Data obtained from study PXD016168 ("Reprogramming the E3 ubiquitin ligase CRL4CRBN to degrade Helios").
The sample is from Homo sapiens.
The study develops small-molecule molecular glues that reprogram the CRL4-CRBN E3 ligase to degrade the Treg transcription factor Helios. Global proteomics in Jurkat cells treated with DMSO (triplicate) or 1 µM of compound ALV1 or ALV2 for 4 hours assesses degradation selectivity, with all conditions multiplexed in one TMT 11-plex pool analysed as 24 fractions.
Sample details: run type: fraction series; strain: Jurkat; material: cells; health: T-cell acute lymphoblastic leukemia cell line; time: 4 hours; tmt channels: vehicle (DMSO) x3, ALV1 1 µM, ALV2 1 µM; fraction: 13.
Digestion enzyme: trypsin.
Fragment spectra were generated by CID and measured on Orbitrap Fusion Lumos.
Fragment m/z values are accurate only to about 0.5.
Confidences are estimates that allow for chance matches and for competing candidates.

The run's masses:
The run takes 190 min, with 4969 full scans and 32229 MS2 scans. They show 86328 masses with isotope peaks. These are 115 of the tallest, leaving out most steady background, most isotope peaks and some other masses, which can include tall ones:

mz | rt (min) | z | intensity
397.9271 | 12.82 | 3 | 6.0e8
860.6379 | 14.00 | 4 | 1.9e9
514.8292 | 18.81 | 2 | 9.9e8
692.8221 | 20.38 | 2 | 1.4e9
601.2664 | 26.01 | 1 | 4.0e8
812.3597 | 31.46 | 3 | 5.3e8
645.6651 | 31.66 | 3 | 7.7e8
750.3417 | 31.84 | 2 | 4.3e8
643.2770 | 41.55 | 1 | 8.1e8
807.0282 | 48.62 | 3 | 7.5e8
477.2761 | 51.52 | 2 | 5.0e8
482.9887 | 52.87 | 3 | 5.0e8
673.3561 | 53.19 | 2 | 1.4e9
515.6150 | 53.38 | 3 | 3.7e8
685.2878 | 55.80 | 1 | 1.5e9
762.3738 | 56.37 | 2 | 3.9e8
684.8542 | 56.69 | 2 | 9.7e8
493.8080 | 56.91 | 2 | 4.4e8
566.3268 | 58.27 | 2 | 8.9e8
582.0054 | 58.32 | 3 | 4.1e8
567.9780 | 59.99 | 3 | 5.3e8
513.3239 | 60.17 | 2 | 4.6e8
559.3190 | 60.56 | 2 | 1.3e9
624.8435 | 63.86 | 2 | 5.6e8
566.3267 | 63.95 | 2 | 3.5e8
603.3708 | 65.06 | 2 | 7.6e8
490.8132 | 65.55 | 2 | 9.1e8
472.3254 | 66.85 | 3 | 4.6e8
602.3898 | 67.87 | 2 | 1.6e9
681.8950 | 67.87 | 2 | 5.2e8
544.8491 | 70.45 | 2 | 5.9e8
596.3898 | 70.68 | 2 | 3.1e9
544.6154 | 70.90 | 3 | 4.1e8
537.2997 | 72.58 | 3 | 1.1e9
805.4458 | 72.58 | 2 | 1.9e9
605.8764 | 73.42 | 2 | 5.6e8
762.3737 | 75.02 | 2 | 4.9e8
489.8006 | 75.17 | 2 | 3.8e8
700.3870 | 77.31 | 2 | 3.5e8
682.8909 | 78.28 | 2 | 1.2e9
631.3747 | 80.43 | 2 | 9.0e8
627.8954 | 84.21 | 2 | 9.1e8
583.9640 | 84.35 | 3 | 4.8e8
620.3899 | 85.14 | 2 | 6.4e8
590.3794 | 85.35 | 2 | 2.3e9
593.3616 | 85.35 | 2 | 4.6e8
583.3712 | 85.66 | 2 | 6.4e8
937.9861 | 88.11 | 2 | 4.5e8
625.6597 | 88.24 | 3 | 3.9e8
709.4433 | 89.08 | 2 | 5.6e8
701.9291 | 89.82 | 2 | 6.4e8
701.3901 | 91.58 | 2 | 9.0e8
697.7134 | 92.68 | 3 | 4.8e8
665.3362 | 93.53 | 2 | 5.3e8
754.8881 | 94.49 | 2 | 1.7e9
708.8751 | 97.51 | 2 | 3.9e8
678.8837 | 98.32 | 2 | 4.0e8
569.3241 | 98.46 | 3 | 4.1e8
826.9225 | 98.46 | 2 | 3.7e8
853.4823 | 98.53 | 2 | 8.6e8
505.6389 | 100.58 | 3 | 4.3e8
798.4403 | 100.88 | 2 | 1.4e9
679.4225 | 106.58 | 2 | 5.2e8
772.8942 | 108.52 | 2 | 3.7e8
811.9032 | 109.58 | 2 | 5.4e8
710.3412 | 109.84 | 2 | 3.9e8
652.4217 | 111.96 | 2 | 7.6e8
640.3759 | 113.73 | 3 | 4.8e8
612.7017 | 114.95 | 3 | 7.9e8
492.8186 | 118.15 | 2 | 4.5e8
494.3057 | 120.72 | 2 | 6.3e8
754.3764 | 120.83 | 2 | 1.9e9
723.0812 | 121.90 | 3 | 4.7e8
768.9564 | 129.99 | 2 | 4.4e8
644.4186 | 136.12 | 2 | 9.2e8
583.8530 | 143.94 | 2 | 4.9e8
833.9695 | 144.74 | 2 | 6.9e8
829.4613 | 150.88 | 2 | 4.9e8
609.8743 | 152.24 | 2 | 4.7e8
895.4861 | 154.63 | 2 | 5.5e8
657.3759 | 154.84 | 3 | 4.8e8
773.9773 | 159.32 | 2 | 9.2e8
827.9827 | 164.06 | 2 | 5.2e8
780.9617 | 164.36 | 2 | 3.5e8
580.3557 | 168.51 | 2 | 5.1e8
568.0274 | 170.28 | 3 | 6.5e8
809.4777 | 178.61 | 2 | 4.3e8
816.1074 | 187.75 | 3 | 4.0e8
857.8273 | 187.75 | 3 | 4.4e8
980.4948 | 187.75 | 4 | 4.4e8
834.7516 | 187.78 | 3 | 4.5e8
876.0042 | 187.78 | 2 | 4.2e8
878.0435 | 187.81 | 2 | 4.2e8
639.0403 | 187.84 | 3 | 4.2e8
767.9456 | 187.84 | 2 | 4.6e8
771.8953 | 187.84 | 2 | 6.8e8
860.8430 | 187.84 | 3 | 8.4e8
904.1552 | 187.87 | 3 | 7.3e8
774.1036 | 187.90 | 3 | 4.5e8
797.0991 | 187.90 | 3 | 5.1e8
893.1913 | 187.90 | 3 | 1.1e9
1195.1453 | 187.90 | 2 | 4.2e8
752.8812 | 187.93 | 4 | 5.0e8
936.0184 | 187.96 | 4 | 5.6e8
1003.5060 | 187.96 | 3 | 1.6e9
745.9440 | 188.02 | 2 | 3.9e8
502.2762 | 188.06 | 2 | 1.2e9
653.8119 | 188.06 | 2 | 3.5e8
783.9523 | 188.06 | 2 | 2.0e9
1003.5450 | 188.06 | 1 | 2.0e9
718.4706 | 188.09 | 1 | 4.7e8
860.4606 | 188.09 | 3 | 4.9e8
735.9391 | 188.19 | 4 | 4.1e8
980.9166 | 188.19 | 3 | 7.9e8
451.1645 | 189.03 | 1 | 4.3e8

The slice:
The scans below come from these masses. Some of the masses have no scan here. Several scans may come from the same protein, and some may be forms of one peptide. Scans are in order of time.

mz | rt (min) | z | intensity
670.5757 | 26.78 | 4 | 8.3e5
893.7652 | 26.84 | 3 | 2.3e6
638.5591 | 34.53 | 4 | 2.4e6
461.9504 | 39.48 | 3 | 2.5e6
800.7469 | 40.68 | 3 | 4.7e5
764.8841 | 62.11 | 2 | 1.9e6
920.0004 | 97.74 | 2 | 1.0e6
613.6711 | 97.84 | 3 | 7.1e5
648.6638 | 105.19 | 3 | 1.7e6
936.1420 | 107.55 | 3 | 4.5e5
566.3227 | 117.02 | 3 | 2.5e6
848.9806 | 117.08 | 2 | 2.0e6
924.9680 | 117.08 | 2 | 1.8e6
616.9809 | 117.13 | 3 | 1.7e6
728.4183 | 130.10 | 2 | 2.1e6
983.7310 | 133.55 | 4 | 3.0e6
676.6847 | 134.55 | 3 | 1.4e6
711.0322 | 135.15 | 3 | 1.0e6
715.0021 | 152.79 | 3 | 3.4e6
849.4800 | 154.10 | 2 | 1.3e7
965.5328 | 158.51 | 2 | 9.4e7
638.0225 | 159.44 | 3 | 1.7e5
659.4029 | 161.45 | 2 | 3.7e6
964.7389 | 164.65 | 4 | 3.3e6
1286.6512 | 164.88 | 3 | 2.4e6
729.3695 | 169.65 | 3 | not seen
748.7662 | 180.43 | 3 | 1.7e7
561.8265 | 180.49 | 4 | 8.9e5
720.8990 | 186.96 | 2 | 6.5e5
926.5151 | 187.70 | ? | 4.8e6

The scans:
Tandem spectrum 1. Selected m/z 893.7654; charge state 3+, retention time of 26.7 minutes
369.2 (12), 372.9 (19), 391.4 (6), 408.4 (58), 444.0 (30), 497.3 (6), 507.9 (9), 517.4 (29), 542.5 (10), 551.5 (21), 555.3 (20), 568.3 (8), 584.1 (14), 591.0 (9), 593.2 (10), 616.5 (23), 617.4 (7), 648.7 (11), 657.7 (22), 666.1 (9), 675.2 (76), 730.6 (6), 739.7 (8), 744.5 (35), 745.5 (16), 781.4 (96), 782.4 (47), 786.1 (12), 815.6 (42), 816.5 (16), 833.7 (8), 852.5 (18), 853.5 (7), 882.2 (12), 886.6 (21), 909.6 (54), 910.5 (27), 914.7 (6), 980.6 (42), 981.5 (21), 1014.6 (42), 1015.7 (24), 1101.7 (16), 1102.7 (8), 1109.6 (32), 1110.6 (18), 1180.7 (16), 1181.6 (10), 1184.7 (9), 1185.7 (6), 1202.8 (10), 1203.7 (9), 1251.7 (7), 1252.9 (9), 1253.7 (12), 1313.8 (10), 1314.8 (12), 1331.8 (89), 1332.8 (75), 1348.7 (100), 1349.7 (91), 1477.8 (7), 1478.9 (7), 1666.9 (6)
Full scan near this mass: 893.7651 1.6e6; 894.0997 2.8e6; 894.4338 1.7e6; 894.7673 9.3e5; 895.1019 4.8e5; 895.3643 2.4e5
Hits:
- (+229.16)-SAEVQAAQSTEPAAEAGAPEGEGHR - 0.99
Assignments: y14 at 1348.7 | y7 at 781.4 | y14 13C at 1349.7 | b11 at 1331.8 | y14++ at 675.2 | b11 13C at 1332.8 | b6++ at 408.4 | y9 at 909.6 | y7 13C at 782.4 | b6 at 815.6 | y10 at 980.6 | b8 at 1014.6 | b5 at 744.5 | y11 at 1109.6 | b7++ at 444.0 | b3 at 517.4 | y9 13C at 910.5 | b8 13C at 1015.7 | b4 at 616.5 | b7 at 886.6 | b9++ at 551.5 | y10 13C at 981.5 | y5 at 555.3 | b5++ at 372.9 | y11 13C at 1110.6 | y8 at 852.5 | y12 at 1180.7 | b9 at 1101.7 | b5 13C at 745.5 | b6 13C at 816.5 | y3 at 369.2 | b14++ at 786.1 | b11-NH3 at 1314.8 | b10 at 1202.8 | y12 13C at 1181.6 | b11-H2O at 1313.8 | b10-H2O or b23++ at 1184.7 | b8++ at 507.9 | y12++ at 591.0 | y14-H2O++ at 666.1 | b10 13C at 1203.7 | y17++ at 833.7 | y15++ at 739.7 | b9 13C at 1102.7 | y13 at 1251.7 | y15 13C at 1478.9 | y15 at 1477.8 | y8 13C at 853.5 | y15-H2O++ at 730.6 | y7++ at 391.4 | b17++ at 914.7

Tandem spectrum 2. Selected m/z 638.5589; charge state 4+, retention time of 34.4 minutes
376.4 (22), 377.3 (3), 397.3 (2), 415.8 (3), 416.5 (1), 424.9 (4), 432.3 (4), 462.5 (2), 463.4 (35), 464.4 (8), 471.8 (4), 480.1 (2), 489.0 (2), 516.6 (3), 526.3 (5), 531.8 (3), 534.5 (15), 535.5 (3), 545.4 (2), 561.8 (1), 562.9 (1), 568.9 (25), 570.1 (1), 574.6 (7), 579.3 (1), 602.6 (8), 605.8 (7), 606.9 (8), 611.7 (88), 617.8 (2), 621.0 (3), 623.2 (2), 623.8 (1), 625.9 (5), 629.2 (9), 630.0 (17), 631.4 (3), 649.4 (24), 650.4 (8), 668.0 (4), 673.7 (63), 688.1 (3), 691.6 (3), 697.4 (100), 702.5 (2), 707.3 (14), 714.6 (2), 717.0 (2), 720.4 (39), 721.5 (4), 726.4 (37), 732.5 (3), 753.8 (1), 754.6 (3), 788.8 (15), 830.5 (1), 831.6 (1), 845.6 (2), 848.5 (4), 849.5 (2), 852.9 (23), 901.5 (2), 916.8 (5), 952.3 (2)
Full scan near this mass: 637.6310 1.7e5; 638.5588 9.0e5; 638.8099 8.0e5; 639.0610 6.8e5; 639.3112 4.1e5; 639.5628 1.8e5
Hits:
- (+229.16)-S(+79.97)PPHHSGFQQYQQADASK(+229.16) - 0.80
- (+229.16)-SPPHHS(+79.97)GFQQYQQADASK(+229.16) - 0.10
Same sequence; the site is what is uncertain.
Assignments for the first candidate: b16+++ at 697.4 | b13+++ at 611.7 | b15+++ at 673.7 | y5 at 720.4 | b17+++ at 726.4 | y2 at 463.4 | b12+++ at 568.9 | y4 at 649.4 | b12++ at 852.9 | y1 at 376.4 | y3 at 534.5 | b11++ at 788.8 | b10++ at 707.3 | y4 13C at 650.4 | y2 13C at 464.4 | y5 13C at 721.5 | y6 at 848.5 | y3 13C at 535.5 | y1 13C at 377.3 | y4-H2O at 631.4 | y5-H2O at 702.5 | y6 13C at 849.5

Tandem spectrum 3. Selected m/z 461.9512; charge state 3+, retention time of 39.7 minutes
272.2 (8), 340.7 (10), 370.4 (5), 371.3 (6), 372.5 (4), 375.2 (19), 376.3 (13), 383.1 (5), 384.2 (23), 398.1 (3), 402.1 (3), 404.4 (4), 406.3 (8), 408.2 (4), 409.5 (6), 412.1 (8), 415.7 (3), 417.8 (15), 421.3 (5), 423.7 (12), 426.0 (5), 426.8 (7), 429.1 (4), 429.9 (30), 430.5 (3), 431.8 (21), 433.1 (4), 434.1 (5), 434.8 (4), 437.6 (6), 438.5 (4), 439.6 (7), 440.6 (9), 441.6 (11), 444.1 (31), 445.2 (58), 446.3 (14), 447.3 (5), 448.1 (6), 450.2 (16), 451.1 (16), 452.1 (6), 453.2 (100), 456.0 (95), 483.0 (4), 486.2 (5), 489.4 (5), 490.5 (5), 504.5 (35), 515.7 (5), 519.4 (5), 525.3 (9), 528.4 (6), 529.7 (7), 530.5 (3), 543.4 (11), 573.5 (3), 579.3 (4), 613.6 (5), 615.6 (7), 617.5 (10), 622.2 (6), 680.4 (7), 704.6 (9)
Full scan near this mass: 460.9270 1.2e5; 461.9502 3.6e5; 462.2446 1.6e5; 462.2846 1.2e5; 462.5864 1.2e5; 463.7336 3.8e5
Hits:
- (+229.16)-DVVHSIQK(+229.16) - 0.98
Assignments: precursor-H2O+++ at 456.0 | y2 at 504.5 | b5++ at 384.2 | b6-H2O++ at 431.8 | b5-H2O++ at 375.2 | y1 at 376.3 | b3 at 543.4 | y3 at 617.5 | b4++ at 340.7 | b3-H2O at 525.3 | y4 at 704.6 | b4 at 680.4 | y5++ at 421.3

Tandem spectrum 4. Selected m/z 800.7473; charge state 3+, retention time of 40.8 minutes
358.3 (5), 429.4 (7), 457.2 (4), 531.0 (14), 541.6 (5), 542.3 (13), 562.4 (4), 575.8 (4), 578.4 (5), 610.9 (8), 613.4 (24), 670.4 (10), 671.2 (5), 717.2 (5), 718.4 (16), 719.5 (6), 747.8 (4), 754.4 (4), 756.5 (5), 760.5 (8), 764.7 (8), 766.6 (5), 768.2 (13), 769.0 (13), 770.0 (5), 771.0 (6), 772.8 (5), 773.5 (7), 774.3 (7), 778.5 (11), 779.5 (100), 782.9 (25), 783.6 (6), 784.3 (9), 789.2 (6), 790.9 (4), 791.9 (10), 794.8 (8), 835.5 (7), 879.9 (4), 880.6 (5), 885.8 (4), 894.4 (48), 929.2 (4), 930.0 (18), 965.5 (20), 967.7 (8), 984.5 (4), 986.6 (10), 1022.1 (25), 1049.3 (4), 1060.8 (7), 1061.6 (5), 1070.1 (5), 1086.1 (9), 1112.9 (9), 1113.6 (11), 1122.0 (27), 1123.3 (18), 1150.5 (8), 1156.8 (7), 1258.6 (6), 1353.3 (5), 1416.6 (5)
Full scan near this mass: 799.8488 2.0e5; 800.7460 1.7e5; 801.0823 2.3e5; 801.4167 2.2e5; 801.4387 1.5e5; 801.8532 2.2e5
Hits:
- (+229.16)-QALAPGLSPSQRPGGSSSAC(+57.02)SR - 0.99
Assignments: y18++ at 894.4 | y21++ at 1022.1 | b4 at 613.4 | y10 at 965.5 | y19++ at 930.0 | b12++ at 718.4 | b3 at 542.3 | b21++ at 1113.6 | y20++ at 986.6 | precursor-H2O+++ at 794.8 | b8 at 967.7 | b2 at 429.4 | b20++ at 1070.1 | b1 at 358.3 | b7 at 880.6 | y7 at 754.4

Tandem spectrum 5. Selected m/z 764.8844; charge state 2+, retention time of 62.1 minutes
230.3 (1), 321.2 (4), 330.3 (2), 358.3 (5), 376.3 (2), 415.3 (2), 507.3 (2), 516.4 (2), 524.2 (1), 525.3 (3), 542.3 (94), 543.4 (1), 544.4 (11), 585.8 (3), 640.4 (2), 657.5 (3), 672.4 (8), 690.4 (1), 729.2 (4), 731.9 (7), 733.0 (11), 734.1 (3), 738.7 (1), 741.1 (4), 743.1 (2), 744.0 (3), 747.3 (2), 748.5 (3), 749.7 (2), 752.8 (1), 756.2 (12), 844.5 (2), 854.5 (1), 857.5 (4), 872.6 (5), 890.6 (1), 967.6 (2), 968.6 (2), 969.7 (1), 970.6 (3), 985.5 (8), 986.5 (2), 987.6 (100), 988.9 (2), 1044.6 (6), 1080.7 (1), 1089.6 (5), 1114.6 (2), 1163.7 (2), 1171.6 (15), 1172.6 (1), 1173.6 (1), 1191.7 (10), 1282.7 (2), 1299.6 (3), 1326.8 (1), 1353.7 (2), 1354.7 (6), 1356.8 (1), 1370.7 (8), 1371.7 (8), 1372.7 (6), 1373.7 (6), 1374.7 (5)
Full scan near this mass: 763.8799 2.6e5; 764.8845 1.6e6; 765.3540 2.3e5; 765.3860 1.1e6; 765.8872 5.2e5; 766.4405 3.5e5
Hits:
- (+229.16)-QGEQSLDGFYR - 0.99
Assignments: b7 at 987.6 | y4 at 542.3 | y10 at 1171.6 | precursor-H2O++ at 756.2 | b3 at 544.4 | b9 at 1191.7 | b4 at 672.4 | y8 at 985.5 | b10 at 1354.7 | b8 at 1044.6 | b1 at 358.3 | b6 at 872.6 | y7 at 857.5 | y2-NH3 at 321.2 | y4-NH3 at 525.3 | y5 at 657.5 | b7-NH3 at 970.6 | y8-NH3 at 968.6 | b2 at 415.3 | a1 at 330.3 | a3 at 516.4 | y8-H2O at 967.6 | y8 13C at 986.5 | y4 13C at 543.4 | y10 13C at 1172.6 | b6-H2O at 854.5

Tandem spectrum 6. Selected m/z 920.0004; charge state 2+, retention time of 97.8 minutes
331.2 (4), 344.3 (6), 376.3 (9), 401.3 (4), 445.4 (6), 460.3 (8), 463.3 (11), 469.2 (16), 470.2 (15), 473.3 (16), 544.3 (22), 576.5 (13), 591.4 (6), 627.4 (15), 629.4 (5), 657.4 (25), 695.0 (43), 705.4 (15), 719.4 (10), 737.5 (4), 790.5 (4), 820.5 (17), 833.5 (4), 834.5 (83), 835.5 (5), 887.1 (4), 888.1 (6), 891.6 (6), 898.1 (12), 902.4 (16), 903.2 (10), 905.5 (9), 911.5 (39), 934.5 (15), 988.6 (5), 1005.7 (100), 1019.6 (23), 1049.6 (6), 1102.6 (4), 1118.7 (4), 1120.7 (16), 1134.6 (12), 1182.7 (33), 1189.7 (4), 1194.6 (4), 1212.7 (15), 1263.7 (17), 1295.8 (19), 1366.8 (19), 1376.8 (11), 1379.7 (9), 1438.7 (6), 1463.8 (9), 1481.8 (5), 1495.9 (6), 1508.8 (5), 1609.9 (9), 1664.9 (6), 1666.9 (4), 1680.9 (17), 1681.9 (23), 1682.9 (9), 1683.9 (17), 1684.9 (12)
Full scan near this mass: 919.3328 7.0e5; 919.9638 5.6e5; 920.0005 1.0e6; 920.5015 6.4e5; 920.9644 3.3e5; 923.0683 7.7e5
Hits:
- (+229.16)-NEALYNAEELSK(+229.16) - 0.99
Assignments: b7 at 1005.7 | y5 at 834.5 | precursor-H2O++ at 911.5 | y8 at 1182.7 | b4 at 657.4 | y7 at 1019.6 | b3 at 544.3 | y10 at 1366.8 | y9 at 1295.8 | b9 at 1263.7 | b5 at 820.5 | b2 at 473.3 | y4 at 705.4 | b6 at 934.5 | y3 at 576.5 | b8 at 1134.6 | b10 at 1376.8 | y2 at 463.3 | y6 at 905.5 | b11 at 1463.8 | y1 at 376.3 | b1 at 344.3 | y11 at 1495.9 | b7-NH3 at 988.6 | a4 at 629.4 | y5 13C at 835.5

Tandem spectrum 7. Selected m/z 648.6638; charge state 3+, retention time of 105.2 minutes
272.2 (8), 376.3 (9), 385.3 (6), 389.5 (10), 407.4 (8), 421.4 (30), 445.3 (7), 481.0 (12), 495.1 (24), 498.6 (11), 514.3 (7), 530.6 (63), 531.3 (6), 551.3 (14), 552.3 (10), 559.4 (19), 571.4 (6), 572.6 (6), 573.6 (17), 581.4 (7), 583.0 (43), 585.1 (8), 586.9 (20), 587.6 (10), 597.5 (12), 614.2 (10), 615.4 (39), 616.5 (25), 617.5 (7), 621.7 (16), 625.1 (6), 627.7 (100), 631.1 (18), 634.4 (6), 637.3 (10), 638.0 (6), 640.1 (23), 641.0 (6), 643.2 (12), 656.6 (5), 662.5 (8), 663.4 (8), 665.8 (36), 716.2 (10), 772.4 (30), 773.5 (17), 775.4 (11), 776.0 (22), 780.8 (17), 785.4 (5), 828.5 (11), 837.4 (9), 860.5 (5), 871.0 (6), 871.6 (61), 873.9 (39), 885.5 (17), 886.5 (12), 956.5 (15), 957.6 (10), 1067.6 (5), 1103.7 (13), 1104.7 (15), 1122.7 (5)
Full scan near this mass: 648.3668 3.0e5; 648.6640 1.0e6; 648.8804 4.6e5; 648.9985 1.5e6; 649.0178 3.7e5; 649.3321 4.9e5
Hits:
- (+229.16)-M(+15.99)THPEFAIEEELPR - 0.99
Assignments: b7++ at 530.6 | b3 at 615.4 | y11++ at 665.8 | b5++ at 421.4 | y6 at 772.4 | b6++ at 495.1 | b8++ at 586.9 | y6 13C at 773.5 | y7 or b13++ at 885.5 | b11++ at 780.8 | y8 at 956.5 | y9 at 1103.7 | y13-H2O++ at 775.4 | b10++ at 716.2 | y8 13C at 957.6 | b12++ at 837.4 | y2 at 272.2 | y4 at 514.3 | y3 at 385.3

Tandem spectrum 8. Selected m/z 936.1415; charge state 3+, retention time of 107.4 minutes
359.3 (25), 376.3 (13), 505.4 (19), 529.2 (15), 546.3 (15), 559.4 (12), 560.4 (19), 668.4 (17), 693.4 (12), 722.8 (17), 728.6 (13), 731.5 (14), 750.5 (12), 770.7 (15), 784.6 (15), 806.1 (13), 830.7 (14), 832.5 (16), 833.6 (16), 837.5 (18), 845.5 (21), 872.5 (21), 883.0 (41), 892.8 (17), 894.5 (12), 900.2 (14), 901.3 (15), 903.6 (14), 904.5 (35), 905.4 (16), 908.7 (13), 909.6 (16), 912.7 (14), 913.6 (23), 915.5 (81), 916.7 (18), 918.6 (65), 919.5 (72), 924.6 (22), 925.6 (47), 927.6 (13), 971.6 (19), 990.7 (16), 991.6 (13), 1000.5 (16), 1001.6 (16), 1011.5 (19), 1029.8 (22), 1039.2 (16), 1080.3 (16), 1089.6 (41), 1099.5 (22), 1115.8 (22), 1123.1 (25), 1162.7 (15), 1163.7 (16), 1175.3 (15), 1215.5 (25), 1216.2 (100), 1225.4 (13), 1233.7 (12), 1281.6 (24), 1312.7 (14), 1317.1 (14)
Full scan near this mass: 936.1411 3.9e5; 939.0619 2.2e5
Hits: unassigned

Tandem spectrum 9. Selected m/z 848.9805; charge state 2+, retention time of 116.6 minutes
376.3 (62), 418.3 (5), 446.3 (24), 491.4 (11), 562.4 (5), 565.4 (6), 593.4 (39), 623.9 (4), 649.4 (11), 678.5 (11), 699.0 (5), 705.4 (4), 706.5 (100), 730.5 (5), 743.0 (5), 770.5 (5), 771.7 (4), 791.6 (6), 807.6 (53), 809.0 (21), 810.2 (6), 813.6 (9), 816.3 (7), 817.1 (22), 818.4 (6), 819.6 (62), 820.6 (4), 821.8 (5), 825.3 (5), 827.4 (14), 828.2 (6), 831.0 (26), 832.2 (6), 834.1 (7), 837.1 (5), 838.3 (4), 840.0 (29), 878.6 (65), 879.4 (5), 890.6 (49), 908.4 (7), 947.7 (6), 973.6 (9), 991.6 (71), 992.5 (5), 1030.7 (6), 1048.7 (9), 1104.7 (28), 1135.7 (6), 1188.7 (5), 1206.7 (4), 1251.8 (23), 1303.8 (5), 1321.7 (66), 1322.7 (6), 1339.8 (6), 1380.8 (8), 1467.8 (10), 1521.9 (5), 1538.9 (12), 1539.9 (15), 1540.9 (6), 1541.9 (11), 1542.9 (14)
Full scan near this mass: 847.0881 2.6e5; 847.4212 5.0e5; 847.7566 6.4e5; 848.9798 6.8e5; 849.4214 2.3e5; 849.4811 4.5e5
Hits:
- (+229.16)-SEFILATGSADK(+229.16) - 0.99
Assignments: y5 or b4 at 706.5 | y8 at 991.6 | b11 at 1321.7 | y7 at 878.6 | b5 at 819.6 | y1 at 376.3 | y6 at 807.6 | b6 at 890.6 | b3 at 593.4 | precursor-H2O++ at 840.0 | y9 at 1104.7 | b2 at 446.3 | y10 at 1251.8 | y4 at 649.4 | y2 at 491.4 | a4 at 678.5 | b7-H2O or y8-H2O at 973.6 | b8 at 1048.7 | y11 at 1380.8 | b8-H2O at 1030.7 | b11 13C at 1322.7 | a3 at 565.4 | a5 at 791.6 | b9 at 1135.7 | b10-H2O at 1188.7 | y3 at 562.4 | a2 at 418.3 | y8 13C at 992.5 | y7 13C at 879.4 | b11-H2O at 1303.8 | b10 at 1206.7 | b5 13C at 820.6

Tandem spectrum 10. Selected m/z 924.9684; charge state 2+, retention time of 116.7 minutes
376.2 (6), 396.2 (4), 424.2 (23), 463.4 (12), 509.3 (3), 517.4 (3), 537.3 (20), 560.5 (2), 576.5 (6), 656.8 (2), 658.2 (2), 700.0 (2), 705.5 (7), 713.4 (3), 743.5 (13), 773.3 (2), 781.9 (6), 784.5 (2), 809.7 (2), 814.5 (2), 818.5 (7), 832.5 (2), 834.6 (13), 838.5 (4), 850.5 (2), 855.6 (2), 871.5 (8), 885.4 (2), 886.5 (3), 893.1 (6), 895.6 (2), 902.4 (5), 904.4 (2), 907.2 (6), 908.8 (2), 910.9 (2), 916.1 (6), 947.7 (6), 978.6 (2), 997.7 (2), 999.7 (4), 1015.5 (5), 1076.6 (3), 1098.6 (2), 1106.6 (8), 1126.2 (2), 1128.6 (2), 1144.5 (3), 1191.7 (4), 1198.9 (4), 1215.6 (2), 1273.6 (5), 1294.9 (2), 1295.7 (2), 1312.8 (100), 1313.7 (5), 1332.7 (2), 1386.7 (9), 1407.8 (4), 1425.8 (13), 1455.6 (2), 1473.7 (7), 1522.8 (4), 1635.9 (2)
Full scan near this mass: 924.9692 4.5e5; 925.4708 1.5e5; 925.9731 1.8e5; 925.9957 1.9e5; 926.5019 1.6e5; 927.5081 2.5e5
Hits:
- NVLDSEDEIEELSK(+229.16) - 0.99
Assignments: b4-H2O at 424.2 | y5 at 834.6 | y2 at 463.4 | b12 at 1386.7 | b13 at 1473.7 | y12++ at 818.5 | y4 at 705.5 | y3 at 576.5 | y1 at 376.2 | precursor-H2O++ at 916.1 | y6 at 947.7 | b8 at 902.4 | b9 at 1015.5 | b11 at 1273.6 | y8 at 1191.7 | y11 at 1522.8 | y10 at 1407.8 | b10 at 1144.5 | y7 at 1076.6 | b7 at 773.3 | b8-NH3 at 885.4

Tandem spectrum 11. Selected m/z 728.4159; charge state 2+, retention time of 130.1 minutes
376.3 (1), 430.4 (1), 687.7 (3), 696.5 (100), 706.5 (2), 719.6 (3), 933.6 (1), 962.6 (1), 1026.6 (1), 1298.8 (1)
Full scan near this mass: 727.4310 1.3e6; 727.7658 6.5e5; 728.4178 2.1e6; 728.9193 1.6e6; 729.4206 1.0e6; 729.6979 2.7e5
Hits:
- (+229.16)-SIFENLM(+15.99)K(+229.16) - 0.90
Assignments: precursor-H2O++ at 719.6 | b4 at 706.5 | b6 at 933.6 | y6 at 1026.6 | b2 at 430.4 | y1 at 376.3

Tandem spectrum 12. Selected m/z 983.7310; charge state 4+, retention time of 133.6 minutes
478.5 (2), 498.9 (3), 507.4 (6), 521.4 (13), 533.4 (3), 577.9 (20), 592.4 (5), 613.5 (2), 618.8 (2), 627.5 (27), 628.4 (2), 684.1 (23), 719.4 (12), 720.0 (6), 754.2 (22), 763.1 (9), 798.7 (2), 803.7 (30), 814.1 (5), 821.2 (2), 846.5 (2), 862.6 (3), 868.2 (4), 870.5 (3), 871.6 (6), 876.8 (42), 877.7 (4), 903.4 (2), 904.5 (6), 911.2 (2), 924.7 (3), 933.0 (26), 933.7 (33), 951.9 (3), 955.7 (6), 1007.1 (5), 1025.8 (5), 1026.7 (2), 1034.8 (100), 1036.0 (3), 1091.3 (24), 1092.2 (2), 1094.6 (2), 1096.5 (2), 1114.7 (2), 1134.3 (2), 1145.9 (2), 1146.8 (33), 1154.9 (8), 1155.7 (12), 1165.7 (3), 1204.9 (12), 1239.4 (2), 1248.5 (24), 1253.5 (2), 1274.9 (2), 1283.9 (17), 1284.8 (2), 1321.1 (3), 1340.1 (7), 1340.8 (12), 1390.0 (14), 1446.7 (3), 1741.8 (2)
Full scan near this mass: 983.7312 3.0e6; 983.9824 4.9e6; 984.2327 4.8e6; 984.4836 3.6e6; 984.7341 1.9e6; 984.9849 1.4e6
Hits:
- (+229.16)-TSDEQNHLVIASVQLPNDDAQFDASHYDSEK(+229.16) - 0.99
Assignments: y16++ at 1034.8 | b14++ at 876.8 | y19+++ or b13-H2O++ at 803.7 | b9++ at 627.5 | b15++ at 933.0 | y17++ at 1091.3 | y20++ at 1248.5 | b10++ at 684.1 | b8++ at 577.9 | y21++ at 1283.9 | y23++ at 1390.0 | b7++ at 521.4 | y19++ at 1204.9 | b11++ at 719.4 | b12++ at 763.1 | y22++ at 1340.1 | y13++ at 871.6 | b6 at 904.5 | y3 at 592.4 | y12++ at 814.1 | y5 at 870.5 | y8 at 1165.7 | b3 at 533.4 | y13 at 1741.8 | y7 at 1094.6

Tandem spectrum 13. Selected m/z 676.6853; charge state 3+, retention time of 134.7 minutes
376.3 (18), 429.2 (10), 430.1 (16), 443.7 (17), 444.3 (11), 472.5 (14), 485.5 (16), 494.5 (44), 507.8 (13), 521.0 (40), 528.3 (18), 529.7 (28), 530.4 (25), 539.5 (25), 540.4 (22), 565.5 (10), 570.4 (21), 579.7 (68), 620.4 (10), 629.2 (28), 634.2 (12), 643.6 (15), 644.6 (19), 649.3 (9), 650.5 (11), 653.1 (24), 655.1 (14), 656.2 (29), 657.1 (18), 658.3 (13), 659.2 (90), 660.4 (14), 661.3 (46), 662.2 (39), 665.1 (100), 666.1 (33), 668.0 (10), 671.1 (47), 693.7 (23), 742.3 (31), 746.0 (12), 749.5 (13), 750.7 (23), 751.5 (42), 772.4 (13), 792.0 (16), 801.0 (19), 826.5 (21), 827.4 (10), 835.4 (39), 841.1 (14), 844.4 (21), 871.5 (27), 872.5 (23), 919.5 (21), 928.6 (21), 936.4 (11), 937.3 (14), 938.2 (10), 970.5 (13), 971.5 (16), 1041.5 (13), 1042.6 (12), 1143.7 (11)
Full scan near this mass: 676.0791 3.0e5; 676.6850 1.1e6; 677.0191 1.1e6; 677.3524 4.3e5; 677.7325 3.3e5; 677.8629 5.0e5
Hits:
- (+229.16)-TIFTGHTAVVEDVSWH - 0.99
Assignments: b9++ at 579.7 | precursor-H2O+++ at 671.1 | b7++ at 494.5 | y9++ or b8-H2O++ at 521.0 | b10++ at 629.2 | b8++ at 529.7 | y7 at 871.5 | b11++ at 693.7 | y4 at 528.3 | b15++ at 937.3 | y8 at 970.5 | y6 at 772.4 | y9 at 1041.5 | b5 at 749.5 | b2 at 444.3 | y3 at 429.2

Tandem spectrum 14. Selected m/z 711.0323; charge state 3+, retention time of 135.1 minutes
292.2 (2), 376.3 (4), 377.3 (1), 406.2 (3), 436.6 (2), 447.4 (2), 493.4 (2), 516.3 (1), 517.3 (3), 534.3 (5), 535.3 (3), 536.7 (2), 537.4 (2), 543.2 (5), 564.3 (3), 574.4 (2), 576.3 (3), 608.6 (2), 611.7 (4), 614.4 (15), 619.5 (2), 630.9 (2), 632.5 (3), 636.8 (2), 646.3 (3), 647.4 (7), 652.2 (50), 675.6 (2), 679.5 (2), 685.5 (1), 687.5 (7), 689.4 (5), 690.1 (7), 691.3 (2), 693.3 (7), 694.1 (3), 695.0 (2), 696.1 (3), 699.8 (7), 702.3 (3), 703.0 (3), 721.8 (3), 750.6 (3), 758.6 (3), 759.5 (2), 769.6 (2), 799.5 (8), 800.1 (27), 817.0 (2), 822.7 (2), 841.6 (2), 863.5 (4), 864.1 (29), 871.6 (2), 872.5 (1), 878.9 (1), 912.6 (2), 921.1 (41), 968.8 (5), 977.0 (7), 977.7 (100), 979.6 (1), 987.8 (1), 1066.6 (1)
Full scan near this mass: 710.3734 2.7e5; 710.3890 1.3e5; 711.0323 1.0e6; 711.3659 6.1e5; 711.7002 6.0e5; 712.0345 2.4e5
Hits:
- (+229.16)-DALTQINVHYGGVQNLC(+57.02) - 0.90
Assignments: b13++ at 799.5 | b16++ at 977.0 | y12++ at 687.5 | y4 at 534.3 | b5 at 758.6 | y3 at 406.2 | y4-NH3 at 517.3 | y2 at 292.2 | b5 13C at 759.5

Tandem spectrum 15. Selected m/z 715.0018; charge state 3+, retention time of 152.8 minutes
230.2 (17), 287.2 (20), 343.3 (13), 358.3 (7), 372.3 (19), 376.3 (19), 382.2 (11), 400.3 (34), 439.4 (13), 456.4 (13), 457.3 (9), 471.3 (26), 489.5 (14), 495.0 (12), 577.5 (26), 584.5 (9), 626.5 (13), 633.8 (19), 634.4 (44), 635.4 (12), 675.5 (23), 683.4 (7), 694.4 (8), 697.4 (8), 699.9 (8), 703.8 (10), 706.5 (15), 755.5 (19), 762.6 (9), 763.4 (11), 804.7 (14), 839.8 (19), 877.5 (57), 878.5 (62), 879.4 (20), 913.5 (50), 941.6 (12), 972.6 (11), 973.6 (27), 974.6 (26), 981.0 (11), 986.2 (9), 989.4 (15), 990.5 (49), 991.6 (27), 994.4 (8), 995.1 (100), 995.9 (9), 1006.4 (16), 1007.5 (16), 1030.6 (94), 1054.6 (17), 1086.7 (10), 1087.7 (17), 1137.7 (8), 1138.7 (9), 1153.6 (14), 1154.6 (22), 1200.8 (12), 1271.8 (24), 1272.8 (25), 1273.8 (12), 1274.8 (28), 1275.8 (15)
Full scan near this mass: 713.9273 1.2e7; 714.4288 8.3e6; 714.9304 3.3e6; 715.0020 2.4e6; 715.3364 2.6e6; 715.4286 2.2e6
Hits:
- (+229.16)-QIYQDLFQDC(+57.02)HFYH - 0.99
Assignments: y6 at 878.5 | b5 at 877.5 | b6 at 990.5 | b3 at 634.4 | b6-NH3 at 973.6 | b6 13C at 991.6 | y8++ at 577.5 | b2 at 471.3 | y6 13C at 879.4 | y11++ at 755.5 | b11++ at 839.8 | y9++ or b8++ at 633.8 | y7 at 1006.4 | y7-NH3 at 989.4 | y8 at 1153.6 | b3 13C at 635.4 | y5 at 763.4 | b6-H2O at 972.6 | b4 at 762.6 | b13++ at 994.4 | b7 at 1137.7 | b1 at 358.3

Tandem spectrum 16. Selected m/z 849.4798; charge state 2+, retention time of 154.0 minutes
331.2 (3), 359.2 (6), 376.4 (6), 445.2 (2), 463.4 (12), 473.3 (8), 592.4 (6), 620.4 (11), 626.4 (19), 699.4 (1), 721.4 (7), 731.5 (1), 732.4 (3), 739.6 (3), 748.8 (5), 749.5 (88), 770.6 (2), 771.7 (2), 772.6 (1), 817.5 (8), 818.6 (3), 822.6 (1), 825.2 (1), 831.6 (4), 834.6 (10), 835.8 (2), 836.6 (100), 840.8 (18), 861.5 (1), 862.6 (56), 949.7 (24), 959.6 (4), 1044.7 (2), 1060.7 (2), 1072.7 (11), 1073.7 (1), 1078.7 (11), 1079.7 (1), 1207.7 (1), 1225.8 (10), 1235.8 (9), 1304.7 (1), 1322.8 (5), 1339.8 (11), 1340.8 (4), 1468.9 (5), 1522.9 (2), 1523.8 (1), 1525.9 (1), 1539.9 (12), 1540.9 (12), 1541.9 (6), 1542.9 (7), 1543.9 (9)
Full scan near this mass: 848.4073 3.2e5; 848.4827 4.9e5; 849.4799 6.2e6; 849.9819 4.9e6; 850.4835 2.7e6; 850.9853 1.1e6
Hits:
- (+229.16)-ENFEIPIYSK(+229.16) - 0.99
Assignments: y5 at 836.6 | b4 at 749.5 | b5 at 862.6 | y6 at 949.7 | y3 at 626.4 | precursor-H2O++ at 840.8 | y2 at 463.4 | y9 at 1339.8 | b3 at 620.4 | y7 at 1078.7 | b7 at 1072.7 | a5 at 834.6 | y8 at 1225.8 | b8 at 1235.8 | b2 at 473.3 | y1 at 376.4 | a3 at 592.4 | y9 13C at 1340.8 | b6 at 959.6 | a1 at 331.2 | y4 at 739.6 | b4-NH3 at 732.4 | a2 at 445.2 | y7-H2O at 1060.7 | b4-H2O at 731.5 | b7 13C at 1073.7 | y7 13C at 1079.7

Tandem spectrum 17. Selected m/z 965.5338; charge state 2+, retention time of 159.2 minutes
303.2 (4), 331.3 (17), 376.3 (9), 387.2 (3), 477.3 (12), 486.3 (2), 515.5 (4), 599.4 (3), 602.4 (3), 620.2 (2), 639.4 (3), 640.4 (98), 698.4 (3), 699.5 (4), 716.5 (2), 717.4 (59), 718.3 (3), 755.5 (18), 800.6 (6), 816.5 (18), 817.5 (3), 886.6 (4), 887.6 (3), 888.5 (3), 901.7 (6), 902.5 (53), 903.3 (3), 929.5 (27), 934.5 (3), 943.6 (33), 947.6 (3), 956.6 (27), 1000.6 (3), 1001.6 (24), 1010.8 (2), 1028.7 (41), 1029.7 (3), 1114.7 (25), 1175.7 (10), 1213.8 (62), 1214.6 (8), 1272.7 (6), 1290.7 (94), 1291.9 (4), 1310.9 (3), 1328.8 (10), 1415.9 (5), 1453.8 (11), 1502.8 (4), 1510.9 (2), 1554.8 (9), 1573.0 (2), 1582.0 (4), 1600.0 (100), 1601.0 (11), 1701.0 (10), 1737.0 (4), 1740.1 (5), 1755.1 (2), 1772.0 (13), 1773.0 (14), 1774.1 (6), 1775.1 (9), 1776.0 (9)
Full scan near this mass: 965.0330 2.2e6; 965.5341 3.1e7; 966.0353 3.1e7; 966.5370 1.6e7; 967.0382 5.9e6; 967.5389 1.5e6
Hits:
- (+229.16)-TPSSDVLVFDYTK(+229.16) - 0.99
Assignments: y12 at 1600.0 | y3 at 640.4 | b10 at 1290.7 | y8 at 1213.8 | b5 at 717.4 | y5 at 902.5 | b8 at 1028.7 | precursor-H2O++ at 956.6 | b7 at 929.5 | y7 at 1114.7 | y6 at 1001.6 | y4 at 755.5 | b6 at 816.5 | b1 at 331.3 | y2 at 477.3 | y12 13C at 1601.0 | b11 at 1453.8 | b9 at 1175.7 | y9 at 1328.8 | y1 at 376.3 | b12 at 1554.8 | y8 13C at 1214.6 | a7 at 901.7 | b10-H2O at 1272.7 | y12++ at 800.6 | y10 at 1415.9 | b10 13C at 1291.9 | y11 at 1502.8 | a1 at 303.2 | y12-H2O at 1582.0 | b3 at 515.5 | y5 13C at 903.3 | y9-H2O at 1310.9 | b4 at 602.4 | a8 at 1000.6 | b5 13C at 718.3 | b6 13C at 817.5 | b8 13C at 1029.7

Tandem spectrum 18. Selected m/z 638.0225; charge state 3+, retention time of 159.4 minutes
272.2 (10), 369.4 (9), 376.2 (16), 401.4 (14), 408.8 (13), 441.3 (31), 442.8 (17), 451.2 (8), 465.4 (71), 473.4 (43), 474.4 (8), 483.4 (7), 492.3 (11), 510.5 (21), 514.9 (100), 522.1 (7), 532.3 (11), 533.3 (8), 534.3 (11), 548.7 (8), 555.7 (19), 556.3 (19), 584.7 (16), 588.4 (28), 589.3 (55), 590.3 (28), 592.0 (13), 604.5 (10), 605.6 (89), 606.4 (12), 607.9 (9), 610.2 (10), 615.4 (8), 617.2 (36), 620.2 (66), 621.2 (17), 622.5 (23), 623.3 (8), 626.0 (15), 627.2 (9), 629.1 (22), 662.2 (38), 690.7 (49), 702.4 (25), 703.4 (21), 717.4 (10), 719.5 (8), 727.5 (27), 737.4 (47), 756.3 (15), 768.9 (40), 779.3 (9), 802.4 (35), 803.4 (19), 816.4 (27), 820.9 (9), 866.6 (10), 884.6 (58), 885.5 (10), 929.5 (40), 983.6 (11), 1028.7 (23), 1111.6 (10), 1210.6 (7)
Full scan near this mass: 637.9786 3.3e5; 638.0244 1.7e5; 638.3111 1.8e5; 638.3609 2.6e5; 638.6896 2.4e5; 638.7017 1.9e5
Compared with scan 17, this peptide measures about 18.01 Da lighter. Shared peaks include scan 17's b5, b6, b7, b8 and y1. Shifted by that mass: that scan's y3 to 622.5, y4 to 737.4, y5 to 884.6, y6 to 983.6.
Hits:
- (+229.16)-TPSSDVLVFDYT(-18.01)K(+229.16) - 0.90
Assignments: b8++ at 514.9 | b7++ at 465.4 | y5 at 884.6 | y4 at 737.4 | b12++ at 768.9 | b7 at 929.5 | y2-H2O at 441.3 | b9++ at 588.4 | b11++ at 727.5 | b6 at 816.4 | y3 at 622.5 | b8 at 1028.7 | y5++ at 442.8 | y1 at 376.2 | b6++ at 408.8 | y6++ at 492.3 | y6 at 983.6 | y5 13C at 885.5 | b5 at 717.4 | y4++ at 369.4 | y4-H2O at 719.5 | y3 13C at 623.3 | y6-H2O++ at 483.4

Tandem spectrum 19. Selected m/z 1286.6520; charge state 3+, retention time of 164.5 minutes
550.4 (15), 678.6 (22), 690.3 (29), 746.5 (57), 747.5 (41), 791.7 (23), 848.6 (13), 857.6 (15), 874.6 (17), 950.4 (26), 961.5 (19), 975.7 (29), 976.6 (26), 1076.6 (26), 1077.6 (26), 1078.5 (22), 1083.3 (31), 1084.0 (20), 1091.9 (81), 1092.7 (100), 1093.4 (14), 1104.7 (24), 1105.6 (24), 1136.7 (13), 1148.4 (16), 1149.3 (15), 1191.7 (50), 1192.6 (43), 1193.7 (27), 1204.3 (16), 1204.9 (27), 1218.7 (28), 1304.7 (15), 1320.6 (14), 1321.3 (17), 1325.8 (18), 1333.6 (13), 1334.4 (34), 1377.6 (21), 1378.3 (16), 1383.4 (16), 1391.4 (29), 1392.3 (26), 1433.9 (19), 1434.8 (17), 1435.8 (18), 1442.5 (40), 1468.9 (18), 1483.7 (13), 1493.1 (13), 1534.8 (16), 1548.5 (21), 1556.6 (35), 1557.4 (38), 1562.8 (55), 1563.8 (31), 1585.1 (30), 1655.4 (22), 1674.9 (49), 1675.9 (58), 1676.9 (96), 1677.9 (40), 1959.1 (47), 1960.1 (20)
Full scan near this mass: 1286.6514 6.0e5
Hits:
- (+229.16)-NC(+57.02)SVTGIDDLEQIPADTTDINHLETQPVSSK(+229.16) with an M+2 precursor - 0.35
- (+229.16)-NC(+57.02)SVTGIDDLEQIPADTTDIN(+0.98)HLETQPVSSK(+229.16) with an M+1 precursor - 0.35
- (+229.16)-NC(+57.02)SVTGIDDLEQ(+0.98)IPADTTDINHLETQPVSSK(+229.16) with an M+1 precursor - 0.25
- (+229.16)-NC(+57.02)SVTGIDDLEQIPADTTDINHLETQ(+0.98)PVSSK(+229.16) with an M+1 precursor - 0.05
Deamidation and a 13C precursor both add about 1 Da.
Assignments for the first candidate: y29++ at 1676.9 | y18++ at 1091.9 | b13 13C at 1675.9 | y5 at 746.5 | b9 at 1191.7 | b13 at 1674.9 | b9 13C at 1192.6 | y7 at 975.7 | y15++ at 950.4 | b8 at 1076.6 | y8 at 1104.7 | y12++ at 791.7 | b11 at 1433.9 | b7 at 961.5 | y11 at 1468.9 | y6 at 874.6 | b11 13C at 1434.8 | y19++ at 1148.4 | y3 at 550.4 | b10 at 1304.7 | y6-NH3 at 857.6 | b22++ at 1320.6 | b6 at 848.6 | y22++ at 1333.6

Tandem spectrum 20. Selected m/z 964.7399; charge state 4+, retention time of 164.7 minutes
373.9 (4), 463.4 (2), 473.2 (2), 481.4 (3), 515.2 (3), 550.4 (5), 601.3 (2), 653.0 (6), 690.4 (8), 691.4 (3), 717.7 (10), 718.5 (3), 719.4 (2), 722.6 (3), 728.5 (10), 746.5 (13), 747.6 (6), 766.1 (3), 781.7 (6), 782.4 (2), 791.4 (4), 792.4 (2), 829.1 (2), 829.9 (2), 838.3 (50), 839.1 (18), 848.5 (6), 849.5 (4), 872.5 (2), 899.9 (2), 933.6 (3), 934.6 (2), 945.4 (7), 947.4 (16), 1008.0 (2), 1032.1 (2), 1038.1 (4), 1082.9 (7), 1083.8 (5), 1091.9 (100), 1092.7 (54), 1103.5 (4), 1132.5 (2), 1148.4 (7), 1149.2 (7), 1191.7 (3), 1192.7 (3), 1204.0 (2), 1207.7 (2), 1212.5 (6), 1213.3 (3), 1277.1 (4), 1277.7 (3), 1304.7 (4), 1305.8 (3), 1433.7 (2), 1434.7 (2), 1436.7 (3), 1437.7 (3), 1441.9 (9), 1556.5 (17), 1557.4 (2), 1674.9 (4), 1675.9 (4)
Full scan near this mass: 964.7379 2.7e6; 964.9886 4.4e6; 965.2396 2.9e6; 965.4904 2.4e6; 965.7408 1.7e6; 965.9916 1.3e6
Hits:
- (+229.16)-NC(+57.02)SVTGIDDLEQIPADTTDINHLETQPVSSK(+229.16) - 0.90
Assignments: y18++ at 1091.9 | b13++ at 838.3 | y5 at 746.5 | y5-H2O or y18+++ at 728.5 | b11++ at 717.7 | b4 at 690.4 | y19++ at 1148.4 | y20++ at 1212.5 | y5 13C at 747.6 | b6 at 848.5 | y3 at 550.4 | b13 13C at 1675.9 | y21++ at 1277.1 | y5++ at 373.9 | b13 at 1674.9 | b5 at 791.4 | b10 at 1304.7 | b9 at 1191.7 | b10 13C at 1305.8 | a7 at 933.6 | b9 13C at 1192.7 | b4 13C at 691.4 | y2 at 463.4 | b11 at 1433.7 | b5 13C at 792.4

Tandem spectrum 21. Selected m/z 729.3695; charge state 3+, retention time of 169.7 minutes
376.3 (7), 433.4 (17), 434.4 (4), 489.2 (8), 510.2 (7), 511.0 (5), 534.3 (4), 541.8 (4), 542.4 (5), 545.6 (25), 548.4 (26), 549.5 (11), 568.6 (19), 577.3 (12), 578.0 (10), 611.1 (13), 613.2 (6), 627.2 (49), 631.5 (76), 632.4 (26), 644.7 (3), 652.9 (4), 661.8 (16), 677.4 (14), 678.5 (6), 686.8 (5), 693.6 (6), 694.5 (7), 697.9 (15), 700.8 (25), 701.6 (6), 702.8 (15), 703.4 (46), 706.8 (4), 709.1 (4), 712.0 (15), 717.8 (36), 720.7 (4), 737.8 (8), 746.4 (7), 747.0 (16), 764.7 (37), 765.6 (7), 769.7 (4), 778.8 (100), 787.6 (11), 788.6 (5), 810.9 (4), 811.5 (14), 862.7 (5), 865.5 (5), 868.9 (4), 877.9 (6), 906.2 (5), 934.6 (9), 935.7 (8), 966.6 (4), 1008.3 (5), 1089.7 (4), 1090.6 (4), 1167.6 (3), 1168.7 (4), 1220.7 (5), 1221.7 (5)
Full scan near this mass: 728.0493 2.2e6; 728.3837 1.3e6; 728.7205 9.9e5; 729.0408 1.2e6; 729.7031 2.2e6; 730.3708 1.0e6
Hits:
- (+229.16)-EMMLQNLMTTSEDGK(+229.16) - 0.99
Assignments: y5 at 764.7 | y3 at 548.4 | b7++ at 545.6 | y2 at 433.4 | b9++ at 661.8 | b10++ at 712.0 | y4 at 677.4 | b8++ at 611.1 | y1 at 376.3 | y5 13C at 765.6 | y4 13C at 678.5 | y6 at 865.5 | b8 at 1220.7 | b5 at 862.7 | y2 13C at 434.4 | b7 at 1089.7 | y7 at 966.6

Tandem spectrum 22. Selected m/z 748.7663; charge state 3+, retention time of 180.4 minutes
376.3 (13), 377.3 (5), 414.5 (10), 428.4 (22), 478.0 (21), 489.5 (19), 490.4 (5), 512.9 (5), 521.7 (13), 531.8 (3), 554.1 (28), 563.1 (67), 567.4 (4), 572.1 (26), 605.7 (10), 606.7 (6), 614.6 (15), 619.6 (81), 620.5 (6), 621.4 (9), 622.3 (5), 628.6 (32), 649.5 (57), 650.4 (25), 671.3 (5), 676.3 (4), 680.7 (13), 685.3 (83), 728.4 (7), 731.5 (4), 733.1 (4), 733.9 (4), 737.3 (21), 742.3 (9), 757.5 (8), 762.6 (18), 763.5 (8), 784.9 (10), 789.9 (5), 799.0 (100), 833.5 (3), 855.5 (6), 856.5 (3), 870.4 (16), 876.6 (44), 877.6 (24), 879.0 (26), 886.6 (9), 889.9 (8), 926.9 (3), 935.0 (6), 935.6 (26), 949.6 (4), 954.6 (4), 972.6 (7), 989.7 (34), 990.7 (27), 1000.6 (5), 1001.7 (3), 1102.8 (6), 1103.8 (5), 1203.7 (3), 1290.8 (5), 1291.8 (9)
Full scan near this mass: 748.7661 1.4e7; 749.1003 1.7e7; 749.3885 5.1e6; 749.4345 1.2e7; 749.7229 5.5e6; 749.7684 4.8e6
Hits:
- (+229.16)-EVYPHVSTIINIC(+57.02)LK(+229.16) - 0.99
Assignments: b10++ at 685.3 | b9-H2O++ at 619.6 | b8-H2O++ at 563.1 | y3 at 649.5 | y5 at 876.6 | y6 at 989.7 | b9++ at 628.6 | y6 13C at 990.7 | b13++ at 879.0 | b8++ at 572.1 | y3 13C at 650.4 | y5 13C at 877.6 | b5++ at 428.4 | b6++ at 478.0 | y2 at 489.5 | y4 at 762.6 | y1 at 376.3 | b7++ at 521.7 | b3 at 621.4 | b11++ at 742.3 | y4 13C at 763.5 | y6-NH3 at 972.6 | b5 at 855.5 | y7 at 1102.8 | y7 13C at 1103.8 | y2 13C at 490.4 | y9 at 1290.8 | b11-H2O++ at 733.1 | b6 at 954.6 | b5 13C at 856.5 | y8 at 1203.7

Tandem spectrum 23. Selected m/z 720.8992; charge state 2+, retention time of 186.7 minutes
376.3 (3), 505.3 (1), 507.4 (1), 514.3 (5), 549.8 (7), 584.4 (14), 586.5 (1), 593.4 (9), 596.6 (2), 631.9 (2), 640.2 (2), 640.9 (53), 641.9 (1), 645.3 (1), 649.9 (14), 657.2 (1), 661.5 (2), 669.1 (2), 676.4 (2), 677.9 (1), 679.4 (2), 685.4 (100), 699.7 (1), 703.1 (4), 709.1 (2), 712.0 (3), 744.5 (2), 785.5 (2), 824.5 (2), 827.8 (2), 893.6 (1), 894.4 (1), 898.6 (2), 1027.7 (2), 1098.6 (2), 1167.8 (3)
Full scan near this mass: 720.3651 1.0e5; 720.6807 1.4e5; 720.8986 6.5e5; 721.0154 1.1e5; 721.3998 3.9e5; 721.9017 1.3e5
Hits: none found

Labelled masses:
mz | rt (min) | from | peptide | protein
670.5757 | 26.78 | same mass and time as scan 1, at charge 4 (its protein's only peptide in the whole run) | (+229.16)-SAEVQAAQSTEPAAEAGAPEGEGHR | ZNF696 (rests on one peptide)
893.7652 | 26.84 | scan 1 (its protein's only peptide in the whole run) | (+229.16)-SAEVQAAQSTEPAAEAGAPEGEGHR | ZNF696 (rests on one peptide)
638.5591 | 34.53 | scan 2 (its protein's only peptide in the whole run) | (+229.16)-S(+79.97)PPHHSGFQQYQQADASK(+229.16) (site uncertain) | SMG7 (rests on one peptide)
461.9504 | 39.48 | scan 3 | (+229.16)-DVVHSIQK(+229.16) | FGD3
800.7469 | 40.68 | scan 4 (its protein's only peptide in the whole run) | (+229.16)-QALAPGLSPSQRPGGSSSAC(+57.02)SR | CYREN (rests on one peptide)
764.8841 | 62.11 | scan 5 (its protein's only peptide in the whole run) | (+229.16)-QGEQSLDGFYR | FBXO9 (rests on one peptide)
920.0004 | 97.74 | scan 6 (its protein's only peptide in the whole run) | (+229.16)-NEALYNAEELSK(+229.16) | CCDC18 (rests on one peptide)
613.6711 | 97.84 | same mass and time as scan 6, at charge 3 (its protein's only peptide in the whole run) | (+229.16)-NEALYNAEELSK(+229.16) | CCDC18 (rests on one peptide)
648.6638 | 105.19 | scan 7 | (+229.16)-M(+15.99)THPEFAIEEELPR | ATP2B4
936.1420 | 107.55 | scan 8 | no label | -
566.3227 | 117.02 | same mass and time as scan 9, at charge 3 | (+229.16)-SEFILATGSADK(+229.16) | RBBP4 (or a close relative)
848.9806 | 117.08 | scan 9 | (+229.16)-SEFILATGSADK(+229.16) | RBBP4 (or a close relative)
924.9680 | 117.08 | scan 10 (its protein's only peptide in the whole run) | NVLDSEDEIEELSK(+229.16) | CHID1 (rests on one peptide)
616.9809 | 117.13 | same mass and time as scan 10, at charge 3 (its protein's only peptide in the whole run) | NVLDSEDEIEELSK(+229.16) | CHID1 (rests on one peptide)
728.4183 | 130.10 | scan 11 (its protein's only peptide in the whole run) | (+229.16)-SIFENLM(+15.99)K(+229.16) | MTMR2 (rests on one peptide)
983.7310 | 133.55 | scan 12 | (+229.16)-TSDEQNHLVIASVQLPNDDAQFDASHYDSEK(+229.16) | RBBP4
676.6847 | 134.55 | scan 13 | (+229.16)-TIFTGHTAVVEDVSWH | RBBP4
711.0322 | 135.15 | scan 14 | (+229.16)-DALTQINVHYGGVQNLC(+57.02) | ATP2B4
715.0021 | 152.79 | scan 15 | (+229.16)-QIYQDLFQDC(+57.02)HFYH | KNL1
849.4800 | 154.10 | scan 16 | (+229.16)-ENFEIPIYSK(+229.16) | KNL1
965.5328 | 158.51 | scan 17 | (+229.16)-TPSSDVLVFDYTK(+229.16) | RBBP4 (or a close relative)
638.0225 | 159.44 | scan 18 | (+229.16)-TPSSDVLVFDYT(-18.01)K(+229.16) | RBBP4 (or a close relative)
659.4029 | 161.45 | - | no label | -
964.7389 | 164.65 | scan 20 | (+229.16)-NC(+57.02)SVTGIDDLEQIPADTTDINHLETQPVSSK(+229.16) | KNL1
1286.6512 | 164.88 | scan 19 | (+229.16)-NC(+57.02)SVTGIDDLEQIPADTTDINHLETQPVSSK(+229.16) with an M+2 precursor (uncertain) | KNL1
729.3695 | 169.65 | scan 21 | (+229.16)-EMMLQNLMTTSEDGK(+229.16) | KNL1
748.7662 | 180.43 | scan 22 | (+229.16)-EVYPHVSTIINIC(+57.02)LK(+229.16) | CAND1
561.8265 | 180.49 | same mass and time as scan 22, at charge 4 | (+229.16)-EVYPHVSTIINIC(+57.02)LK(+229.16) | CAND1
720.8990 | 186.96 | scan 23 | no label | -
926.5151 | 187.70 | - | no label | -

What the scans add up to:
- Scans 7 and 14: 2 peptides of Plasma membrane calcium-transporting ATPase 4 (ATP2B4, P23634). These scans cover residues 39-55 and 1167-1180 of its 1241 residues.
- Scans 9, 12, 13, 17 and 18: 4 peptides of Histone-binding protein RBBP4 (RBBP4, Q09028). These scans cover residues 72-102, 144-156, 221-236 and 285-296 of its 425 residues. 2 of the peptides could also come from a close relative.
- Scans 15, 16, 19, 20 and 21: 4 peptides of Outer kinetochore KNL1 complex subunit KNL1 (KNL1, Q8NG31). These scans cover residues 263-272, 543-557, 1688-1718 and 2329-2342 of its 2342 residues.